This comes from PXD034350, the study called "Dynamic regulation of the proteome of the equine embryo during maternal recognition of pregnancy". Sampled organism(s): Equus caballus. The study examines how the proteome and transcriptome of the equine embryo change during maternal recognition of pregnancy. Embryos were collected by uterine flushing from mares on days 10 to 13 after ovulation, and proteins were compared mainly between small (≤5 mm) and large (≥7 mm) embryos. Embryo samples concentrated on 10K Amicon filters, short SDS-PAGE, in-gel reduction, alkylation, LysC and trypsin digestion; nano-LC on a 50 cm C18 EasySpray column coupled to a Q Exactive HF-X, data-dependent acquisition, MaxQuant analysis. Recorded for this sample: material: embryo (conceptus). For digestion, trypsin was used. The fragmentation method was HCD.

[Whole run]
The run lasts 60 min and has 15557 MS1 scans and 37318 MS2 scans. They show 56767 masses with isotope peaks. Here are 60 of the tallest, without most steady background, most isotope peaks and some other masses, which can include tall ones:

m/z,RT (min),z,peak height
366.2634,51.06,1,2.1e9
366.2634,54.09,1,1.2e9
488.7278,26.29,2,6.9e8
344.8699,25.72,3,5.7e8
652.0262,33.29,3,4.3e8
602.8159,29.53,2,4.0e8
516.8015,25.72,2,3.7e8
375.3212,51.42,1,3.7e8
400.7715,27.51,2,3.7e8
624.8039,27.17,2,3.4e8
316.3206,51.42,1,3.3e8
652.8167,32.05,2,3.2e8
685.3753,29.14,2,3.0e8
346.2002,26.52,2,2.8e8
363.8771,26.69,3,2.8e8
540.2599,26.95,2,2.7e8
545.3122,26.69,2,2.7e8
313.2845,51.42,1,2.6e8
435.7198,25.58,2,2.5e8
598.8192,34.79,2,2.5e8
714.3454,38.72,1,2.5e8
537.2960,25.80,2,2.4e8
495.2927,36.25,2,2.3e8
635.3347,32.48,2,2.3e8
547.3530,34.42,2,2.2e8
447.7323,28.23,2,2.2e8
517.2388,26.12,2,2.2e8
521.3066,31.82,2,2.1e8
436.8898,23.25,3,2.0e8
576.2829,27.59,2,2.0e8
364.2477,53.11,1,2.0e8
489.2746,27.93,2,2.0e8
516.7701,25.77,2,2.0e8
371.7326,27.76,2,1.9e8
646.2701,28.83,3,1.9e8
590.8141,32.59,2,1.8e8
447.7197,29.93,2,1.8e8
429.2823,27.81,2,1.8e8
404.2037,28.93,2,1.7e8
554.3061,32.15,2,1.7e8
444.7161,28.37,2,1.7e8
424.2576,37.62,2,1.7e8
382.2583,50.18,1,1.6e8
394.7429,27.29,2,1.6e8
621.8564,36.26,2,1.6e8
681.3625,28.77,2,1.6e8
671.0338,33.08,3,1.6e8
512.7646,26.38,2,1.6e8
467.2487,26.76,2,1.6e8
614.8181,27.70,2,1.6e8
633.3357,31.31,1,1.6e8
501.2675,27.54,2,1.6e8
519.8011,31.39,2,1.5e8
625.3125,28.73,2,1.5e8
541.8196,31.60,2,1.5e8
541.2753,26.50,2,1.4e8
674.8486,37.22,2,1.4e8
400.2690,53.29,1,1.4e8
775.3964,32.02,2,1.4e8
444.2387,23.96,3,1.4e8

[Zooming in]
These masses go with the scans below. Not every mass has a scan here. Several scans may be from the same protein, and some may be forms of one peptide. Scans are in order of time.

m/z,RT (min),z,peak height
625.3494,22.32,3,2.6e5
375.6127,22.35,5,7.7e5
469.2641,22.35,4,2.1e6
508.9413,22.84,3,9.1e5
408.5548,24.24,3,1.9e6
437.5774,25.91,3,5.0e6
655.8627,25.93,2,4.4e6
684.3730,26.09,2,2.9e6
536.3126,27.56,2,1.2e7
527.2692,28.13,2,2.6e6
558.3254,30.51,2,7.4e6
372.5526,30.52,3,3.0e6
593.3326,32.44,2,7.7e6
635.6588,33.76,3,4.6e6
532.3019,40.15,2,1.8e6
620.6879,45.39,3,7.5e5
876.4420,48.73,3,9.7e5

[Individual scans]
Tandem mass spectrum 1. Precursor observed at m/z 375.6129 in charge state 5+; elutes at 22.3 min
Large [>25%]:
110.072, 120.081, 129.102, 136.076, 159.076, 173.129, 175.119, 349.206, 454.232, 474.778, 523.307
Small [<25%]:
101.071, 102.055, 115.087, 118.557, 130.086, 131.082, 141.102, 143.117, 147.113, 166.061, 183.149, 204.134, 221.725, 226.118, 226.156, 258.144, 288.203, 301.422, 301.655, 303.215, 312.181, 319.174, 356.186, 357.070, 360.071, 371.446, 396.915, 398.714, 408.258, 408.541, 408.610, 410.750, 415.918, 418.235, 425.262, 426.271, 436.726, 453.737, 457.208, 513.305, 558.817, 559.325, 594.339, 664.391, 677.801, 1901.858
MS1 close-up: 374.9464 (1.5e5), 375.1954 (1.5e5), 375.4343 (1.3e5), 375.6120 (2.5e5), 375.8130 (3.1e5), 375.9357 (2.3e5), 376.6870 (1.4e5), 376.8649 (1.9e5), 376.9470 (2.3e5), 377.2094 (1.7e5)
Interpretation: KPLSSSSAAPQRPIAAHR (confidence 99%)
Labelled peaks:
523.307 y9²⁺
175.119 y1
349.206 y9³⁺
110.072 imm. H
474.778 y8²⁺
664.391 y6
101.071 imm. Q
408.258 b4-H2O
426.271 b4
226.156 b2
594.339 y11²⁺
513.305 b5
312.181 y2
410.750 y7²⁺

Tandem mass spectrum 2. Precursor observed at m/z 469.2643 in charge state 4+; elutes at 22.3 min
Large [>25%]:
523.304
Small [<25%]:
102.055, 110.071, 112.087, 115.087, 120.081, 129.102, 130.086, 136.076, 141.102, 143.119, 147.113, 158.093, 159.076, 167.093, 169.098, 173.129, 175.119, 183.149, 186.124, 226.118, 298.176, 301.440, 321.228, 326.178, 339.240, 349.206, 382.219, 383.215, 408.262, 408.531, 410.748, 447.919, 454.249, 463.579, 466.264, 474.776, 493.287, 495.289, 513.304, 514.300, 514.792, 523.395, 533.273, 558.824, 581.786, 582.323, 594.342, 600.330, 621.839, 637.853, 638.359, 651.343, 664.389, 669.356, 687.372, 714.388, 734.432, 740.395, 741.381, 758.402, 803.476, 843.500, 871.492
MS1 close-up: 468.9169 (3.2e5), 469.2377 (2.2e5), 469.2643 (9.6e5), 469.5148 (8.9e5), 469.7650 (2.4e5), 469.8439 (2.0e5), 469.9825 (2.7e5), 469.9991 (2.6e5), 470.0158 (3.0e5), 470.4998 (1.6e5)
The same neutral mass as scan 1, in a different charge state and at about the same time. Recurring here: scan 1's b5, y1, y6, y7²⁺, y8²⁺, y9²⁺, y9³⁺ and y11²⁺.
Interpretation: KPLSSSSAAPQRPIAAHR (confidence 99%)
Labelled peaks:
523.304 y9²⁺
349.206 y9³⁺
558.824 y10²⁺
758.402 b8
175.119 y1
594.342 y11²⁺
664.389 y6
669.356 b7-H2O
514.792 y9-NH3²⁺
474.776 y8²⁺
687.372 b7
110.071 imm. H
454.249 y4
638.359 y12²⁺ isotope
141.102 AP-CO internal
159.076 SA internal
158.093 y1-NH3
600.330 b6
410.748 y7²⁺
740.395 b8-H2O
637.853 y12²⁺
513.304 b5
582.323 b6-H2O
741.381 b8-NH3
382.219 PQR internal
298.176 PLS internal
226.118 PQ internal
495.289 b5-H2O
408.262 b4-H2O
169.098 AP internal
339.240 b3
466.264 y8-NH3²⁺
321.228 b3-H2O
383.215 y3
112.087 imm. R-NH3

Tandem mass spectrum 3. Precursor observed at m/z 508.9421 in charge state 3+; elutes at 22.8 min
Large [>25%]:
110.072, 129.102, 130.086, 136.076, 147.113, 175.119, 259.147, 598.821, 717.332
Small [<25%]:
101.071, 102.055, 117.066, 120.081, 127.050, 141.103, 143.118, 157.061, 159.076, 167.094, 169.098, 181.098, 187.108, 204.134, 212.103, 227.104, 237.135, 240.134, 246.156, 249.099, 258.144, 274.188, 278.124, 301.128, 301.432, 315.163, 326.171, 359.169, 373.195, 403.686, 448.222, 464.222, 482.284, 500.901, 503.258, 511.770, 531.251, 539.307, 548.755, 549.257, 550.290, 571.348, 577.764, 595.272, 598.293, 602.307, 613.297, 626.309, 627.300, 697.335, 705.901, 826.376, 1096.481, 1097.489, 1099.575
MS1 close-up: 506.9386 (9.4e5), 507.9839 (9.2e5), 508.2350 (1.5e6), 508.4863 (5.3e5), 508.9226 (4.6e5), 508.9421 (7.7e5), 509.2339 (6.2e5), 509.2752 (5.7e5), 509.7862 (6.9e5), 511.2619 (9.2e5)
Interpretation: none found

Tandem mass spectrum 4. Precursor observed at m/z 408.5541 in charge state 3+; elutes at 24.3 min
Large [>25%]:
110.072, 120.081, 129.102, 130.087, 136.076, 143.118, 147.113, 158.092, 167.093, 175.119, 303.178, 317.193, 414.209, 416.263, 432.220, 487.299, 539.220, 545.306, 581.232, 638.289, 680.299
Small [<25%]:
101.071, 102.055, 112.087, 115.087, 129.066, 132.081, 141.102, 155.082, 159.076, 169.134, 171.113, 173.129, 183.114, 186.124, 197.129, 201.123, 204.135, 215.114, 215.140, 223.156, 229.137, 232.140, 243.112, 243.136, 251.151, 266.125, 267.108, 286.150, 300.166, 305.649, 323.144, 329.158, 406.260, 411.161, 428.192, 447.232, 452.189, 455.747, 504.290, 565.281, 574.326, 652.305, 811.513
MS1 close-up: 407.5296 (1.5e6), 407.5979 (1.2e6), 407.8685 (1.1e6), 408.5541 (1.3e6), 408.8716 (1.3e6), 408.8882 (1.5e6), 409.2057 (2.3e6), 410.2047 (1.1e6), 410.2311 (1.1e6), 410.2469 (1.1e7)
Interpretation: SEH[Carbamidomethyl]QVVAVAAR (confidence 70%); something else (confidence 30%)
Labelled peaks:
110.072 imm. H
175.119 y1
487.299 y5
539.220 b4
317.193 y3
638.289 b5
158.092 y1-NH3
416.263 y4
102.055 imm. E
101.071 imm. Q
452.189 EH[Carbamidomethyl]Q internal
411.161 b3
504.290 y9²⁺
300.166 y3-NH3
112.087 imm. R-NH3

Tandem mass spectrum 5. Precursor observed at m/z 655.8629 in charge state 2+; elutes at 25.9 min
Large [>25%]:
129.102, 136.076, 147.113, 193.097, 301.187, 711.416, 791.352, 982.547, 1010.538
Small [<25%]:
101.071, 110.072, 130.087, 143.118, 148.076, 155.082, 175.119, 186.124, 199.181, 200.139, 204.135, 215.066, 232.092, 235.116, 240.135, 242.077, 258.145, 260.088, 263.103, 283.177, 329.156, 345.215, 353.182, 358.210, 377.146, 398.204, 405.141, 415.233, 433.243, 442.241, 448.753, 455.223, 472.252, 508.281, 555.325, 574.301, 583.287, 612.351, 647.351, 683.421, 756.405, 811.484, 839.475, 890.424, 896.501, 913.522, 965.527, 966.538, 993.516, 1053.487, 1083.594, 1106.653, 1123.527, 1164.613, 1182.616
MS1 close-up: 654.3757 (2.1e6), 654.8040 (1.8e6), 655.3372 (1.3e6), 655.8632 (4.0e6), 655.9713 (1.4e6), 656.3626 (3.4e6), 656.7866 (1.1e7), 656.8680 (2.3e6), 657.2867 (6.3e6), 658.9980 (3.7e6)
Interpretation: RGDIIGVQGNPGK (confidence 99%)
Labelled peaks:
301.187 y3
1010.538 b10
129.102 y1-H2O
982.547 a10
147.113 y1
711.416 b7
204.135 y2
896.501 b9
329.156 b3
839.475 b8
647.351 p-NH3²⁺
612.351 b6
683.421 a7
555.325 b5
130.087 y1-NH3
283.177 y3-H2O
472.252 y5
993.516 b10-NH3
415.233 y4
442.241 b4
101.071 imm. Q
1164.613 b12
398.204 y4-NH3
186.124 y2-H2O
155.082 PG internal
583.287 y6-NH3
811.484 a8
455.223 y5-NH3
574.301 b12-NH3²⁺
756.405 y8
448.753 b9²⁺

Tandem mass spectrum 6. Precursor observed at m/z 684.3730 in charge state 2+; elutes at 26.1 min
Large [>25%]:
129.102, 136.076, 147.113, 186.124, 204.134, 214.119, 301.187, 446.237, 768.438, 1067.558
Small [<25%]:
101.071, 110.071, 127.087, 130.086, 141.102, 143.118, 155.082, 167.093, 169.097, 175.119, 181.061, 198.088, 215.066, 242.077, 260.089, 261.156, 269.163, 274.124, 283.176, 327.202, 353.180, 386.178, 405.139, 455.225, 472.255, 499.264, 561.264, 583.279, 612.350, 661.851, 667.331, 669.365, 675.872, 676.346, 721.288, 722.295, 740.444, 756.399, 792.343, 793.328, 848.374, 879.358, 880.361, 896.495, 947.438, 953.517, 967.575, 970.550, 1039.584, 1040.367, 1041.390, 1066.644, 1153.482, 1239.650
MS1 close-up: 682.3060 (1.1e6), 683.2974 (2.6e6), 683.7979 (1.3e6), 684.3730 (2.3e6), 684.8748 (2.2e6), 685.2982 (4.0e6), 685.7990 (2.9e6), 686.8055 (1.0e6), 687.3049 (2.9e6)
Interpretation: RGD[Carbamidomethyl]IIGVQGNPGK (confidence 35%); [Carbamidomethyl]-RGDIIGVQGNPGK (confidence 35%); something else (confidence 30%)
Labelled peaks, assuming the first:
301.187 y3
1067.558 b10
186.124 y2-H2O
129.102 y1-H2O
768.438 b7
204.134 y2
147.113 y1
669.365 b6
896.495 b8
612.350 b5
386.178 b3
953.517 b9
740.444 a7
130.086 y1-NH3
283.176 y3-H2O
499.264 b4
472.255 y5
583.279 y6-NH3
756.399 y8
455.225 y5-NH3
101.071 imm. Q

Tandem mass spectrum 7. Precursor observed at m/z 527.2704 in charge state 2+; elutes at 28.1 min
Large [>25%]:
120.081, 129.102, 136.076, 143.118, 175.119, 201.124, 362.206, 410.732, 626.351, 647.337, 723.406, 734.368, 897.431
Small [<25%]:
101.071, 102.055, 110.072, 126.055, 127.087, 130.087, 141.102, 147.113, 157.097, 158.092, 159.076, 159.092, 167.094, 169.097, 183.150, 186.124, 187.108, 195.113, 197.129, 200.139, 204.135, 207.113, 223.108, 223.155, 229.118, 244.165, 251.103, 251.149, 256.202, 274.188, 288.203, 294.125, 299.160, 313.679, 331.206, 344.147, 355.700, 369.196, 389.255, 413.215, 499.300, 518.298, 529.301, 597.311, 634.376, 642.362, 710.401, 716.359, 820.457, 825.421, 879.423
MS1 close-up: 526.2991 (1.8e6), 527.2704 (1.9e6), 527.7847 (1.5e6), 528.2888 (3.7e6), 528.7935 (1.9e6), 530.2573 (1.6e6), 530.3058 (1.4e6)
Interpretation: DIDIH[Carbamidomethyl]EVR (confidence 35%); DIDIHE[Carbamidomethyl]VR (confidence 20%); something else (confidence 45%)
Labelled peaks, assuming the first:
175.119 y1
201.124 a2
110.072 imm. H
274.188 y2
597.311 y4
825.421 y6
299.160 y4²⁺
413.215 y6²⁺
158.092 y1-NH3
229.118 b2
355.700 y5²⁺
102.055 imm. E
879.423 b7
344.147 b3
710.401 y5

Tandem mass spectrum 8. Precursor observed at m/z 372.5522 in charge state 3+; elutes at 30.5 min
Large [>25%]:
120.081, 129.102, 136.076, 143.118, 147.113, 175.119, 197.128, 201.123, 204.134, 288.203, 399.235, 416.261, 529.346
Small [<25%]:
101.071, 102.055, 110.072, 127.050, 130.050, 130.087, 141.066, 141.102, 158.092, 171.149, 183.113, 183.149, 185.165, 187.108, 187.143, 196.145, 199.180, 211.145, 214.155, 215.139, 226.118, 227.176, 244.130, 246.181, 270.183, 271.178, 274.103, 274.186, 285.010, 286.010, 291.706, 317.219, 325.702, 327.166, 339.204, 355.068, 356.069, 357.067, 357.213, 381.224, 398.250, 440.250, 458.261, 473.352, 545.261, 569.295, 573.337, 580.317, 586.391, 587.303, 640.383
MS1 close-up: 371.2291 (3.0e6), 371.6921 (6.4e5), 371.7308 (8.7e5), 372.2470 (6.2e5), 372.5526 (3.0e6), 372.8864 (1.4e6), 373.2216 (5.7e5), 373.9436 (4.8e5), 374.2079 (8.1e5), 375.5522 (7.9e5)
Interpretation: DKLTELQLR (confidence 98%)
Labelled peaks:
416.261 y3
175.119 y1
288.203 y2
399.235 y3-NH3
529.346 y4
158.092 y1-NH3
587.303 b5
102.055 imm. E
339.204 b3-H2O
226.118 b2-H2O
440.250 b4-H2O
244.130 b2
569.295 b5-H2O
101.071 imm. Q
271.178 y2-NH3
357.213 b3
458.261 b4
640.383 y5-H2O
398.250 y3-H2O

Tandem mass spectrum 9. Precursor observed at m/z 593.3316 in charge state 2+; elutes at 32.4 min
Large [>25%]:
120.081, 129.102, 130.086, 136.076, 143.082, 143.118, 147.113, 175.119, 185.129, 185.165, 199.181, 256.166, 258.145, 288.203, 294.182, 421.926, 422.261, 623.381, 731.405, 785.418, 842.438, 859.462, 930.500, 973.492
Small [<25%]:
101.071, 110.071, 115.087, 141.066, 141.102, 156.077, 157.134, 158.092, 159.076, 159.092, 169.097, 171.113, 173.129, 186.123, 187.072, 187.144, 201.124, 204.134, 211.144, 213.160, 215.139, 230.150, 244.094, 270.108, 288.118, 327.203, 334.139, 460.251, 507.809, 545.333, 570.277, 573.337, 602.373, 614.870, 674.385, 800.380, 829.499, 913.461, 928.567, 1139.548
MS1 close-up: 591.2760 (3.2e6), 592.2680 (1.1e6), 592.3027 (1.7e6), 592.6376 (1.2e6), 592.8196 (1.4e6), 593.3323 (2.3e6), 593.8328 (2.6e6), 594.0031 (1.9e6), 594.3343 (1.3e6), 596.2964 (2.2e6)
Interpretation: AALAQGTLGDLR (confidence 99%)
Labelled peaks:
288.203 y2
175.119 y1
731.405 y7
256.166 b3
930.500 y9
859.462 y8
143.082 b2
842.438 y8-NH3
101.071 imm. Q
460.251 y4
674.385 y6
327.203 b4
158.092 y1-NH3
115.087 a2
573.337 y5

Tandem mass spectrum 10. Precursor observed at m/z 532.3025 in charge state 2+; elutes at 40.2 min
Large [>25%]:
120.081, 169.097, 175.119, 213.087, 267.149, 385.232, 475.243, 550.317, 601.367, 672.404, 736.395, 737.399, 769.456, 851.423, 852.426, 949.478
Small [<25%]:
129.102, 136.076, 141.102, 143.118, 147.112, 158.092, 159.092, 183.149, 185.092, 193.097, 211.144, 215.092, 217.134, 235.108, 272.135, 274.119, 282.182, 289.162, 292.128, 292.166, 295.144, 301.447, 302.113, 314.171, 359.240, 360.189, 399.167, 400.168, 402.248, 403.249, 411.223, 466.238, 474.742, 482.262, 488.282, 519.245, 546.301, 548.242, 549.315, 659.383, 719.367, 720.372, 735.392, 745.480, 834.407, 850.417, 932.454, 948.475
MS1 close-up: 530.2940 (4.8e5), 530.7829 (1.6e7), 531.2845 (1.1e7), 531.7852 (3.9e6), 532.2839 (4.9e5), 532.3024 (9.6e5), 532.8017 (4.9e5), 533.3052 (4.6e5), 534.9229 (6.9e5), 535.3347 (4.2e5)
Interpretation: FFPAIEALR (confidence 99%)
Labelled peaks:
120.081 imm. F
769.456 y7
672.404 y6
601.367 y5
267.149 a2
175.119 y1
385.232 y7²⁺
488.282 y4
359.240 y3
282.182 PAI internal
482.262 PAIEA internal
158.092 y1-NH3
411.223 PAIE internal
314.171 AIE internal
295.144 b2

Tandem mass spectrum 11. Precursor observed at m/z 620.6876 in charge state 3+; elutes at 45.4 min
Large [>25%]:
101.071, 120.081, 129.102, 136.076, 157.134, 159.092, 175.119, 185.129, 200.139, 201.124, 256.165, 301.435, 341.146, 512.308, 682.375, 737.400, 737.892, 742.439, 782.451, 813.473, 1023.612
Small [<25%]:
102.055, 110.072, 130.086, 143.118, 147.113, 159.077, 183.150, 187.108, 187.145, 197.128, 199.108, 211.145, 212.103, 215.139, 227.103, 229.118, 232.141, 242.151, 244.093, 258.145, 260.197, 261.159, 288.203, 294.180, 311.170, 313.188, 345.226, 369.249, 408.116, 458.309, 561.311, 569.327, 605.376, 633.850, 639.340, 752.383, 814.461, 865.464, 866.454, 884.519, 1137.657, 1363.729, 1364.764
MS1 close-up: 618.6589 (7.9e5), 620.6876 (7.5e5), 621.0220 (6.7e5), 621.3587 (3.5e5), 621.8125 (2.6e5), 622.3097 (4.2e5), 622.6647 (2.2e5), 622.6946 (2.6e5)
Interpretation: AIALQPENPLAHFLLGR (confidence 99%)
Labelled peaks:
185.129 b2
120.081 imm. F
256.165 b3
157.134 a2
1023.612 y9
682.375 y12²⁺
813.473 y7
742.439 y6
737.892 y13-NH3²⁺
341.146 PEN internal
101.071 imm. Q
175.119 y1
737.400 y13-H2O²⁺
512.308 y9²⁺
242.151 LQ internal
110.072 imm. H
227.103 PE internal
605.376 y5
313.188 ALQ internal
211.145 PL internal
199.108 PE-CO internal
1137.657 y10
183.150 PL-CO internal
261.159 FL internal
212.103 NP internal
232.141 y2
458.309 y4
1363.729 y12
102.055 imm. E
369.249 b4
345.226 y3
569.327 y10²⁺
633.850 y11²⁺
244.093 EN internal

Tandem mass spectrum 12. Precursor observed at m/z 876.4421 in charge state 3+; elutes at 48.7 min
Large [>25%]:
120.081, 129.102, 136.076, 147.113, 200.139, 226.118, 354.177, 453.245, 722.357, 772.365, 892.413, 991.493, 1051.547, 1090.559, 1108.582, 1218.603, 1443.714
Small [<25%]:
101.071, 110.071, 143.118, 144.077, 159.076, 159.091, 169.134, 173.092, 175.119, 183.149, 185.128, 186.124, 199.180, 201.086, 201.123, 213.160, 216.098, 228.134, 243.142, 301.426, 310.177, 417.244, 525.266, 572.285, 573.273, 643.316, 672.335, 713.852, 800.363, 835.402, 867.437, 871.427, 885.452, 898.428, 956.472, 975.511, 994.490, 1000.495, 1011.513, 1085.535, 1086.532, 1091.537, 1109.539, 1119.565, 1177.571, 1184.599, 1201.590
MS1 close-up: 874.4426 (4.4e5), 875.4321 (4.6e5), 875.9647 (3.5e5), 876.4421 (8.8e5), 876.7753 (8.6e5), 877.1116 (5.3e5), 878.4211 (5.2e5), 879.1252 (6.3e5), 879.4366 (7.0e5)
Interpretation: EALAQC[Carbamidomethyl]VLAEVPQQVVGYFNTYK (confidence 99%)
Labelled peaks:
354.177 PQQ internal
892.413 y7
226.118 PQ internal
991.493 y8
120.081 imm. F
129.102 y1-H2O
1090.559 y9
136.076 imm. Y
200.139 QV-CO internal
1218.603 y10
453.245 VPQQ internal
772.365 b7
1443.714 y12
147.113 y1
722.357 y12²⁺
228.134 QV internal
201.086 b2
956.472 b9
835.402 y6
101.071 imm. Q
672.335 y5
1085.535 b10
216.098 NT internal
310.177 y2
173.092 a2
885.452 b8
1201.590 y10-NH3
713.852 y12-NH3²⁺
525.266 y4
867.437 b8-H2O
1184.599 b11
213.160 VL internal
185.128 AL internal

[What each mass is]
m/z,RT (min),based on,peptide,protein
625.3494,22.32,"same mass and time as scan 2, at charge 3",KPLSSSSAAPQRPIAAHR,MAPRE1
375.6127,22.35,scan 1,KPLSSSSAAPQRPIAAHR,MAPRE1
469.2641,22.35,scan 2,KPLSSSSAAPQRPIAAHR,MAPRE1
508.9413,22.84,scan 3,unassigned,-
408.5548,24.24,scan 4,SEH[Carbamidomethyl]QVVAVAAR (uncertain),"DHDH, if the peptide is right"
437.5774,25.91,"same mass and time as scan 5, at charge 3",RGDIIGVQGNPGK,KARS1
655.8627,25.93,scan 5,RGDIIGVQGNPGK,KARS1
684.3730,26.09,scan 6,RGD[Carbamidomethyl]IIGVQGNPGK (only a guess),"KARS1, if the peptide is right"
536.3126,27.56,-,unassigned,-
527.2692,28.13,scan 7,DIDIH[Carbamidomethyl]EVR (only a guess),"HNRNPU, if the peptide is right"
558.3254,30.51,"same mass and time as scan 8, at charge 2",DKLTELQLR,TMED4
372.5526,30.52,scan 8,DKLTELQLR,TMED4
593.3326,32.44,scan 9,AALAQGTLGDLR,DHDH
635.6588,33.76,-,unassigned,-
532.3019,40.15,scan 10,FFPAIEALR,DHDH
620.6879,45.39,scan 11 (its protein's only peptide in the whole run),AIALQPENPLAHFLLGR,RMDN3 (rests on one peptide)
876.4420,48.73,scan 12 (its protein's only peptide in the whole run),EALAQC[Carbamidomethyl]VLAEVPQQVVGYFNTYK,CPNE3 (rests on one peptide)

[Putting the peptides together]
- Scans 9 and 10: 2 peptides of Trans-1,2-dihydrobenzene-1,2-diol dehydrogenase (DHDH, A0A5F5PQ51). These scans cover residues 128-148 of its 242 residues. Scan 4 may belong here too.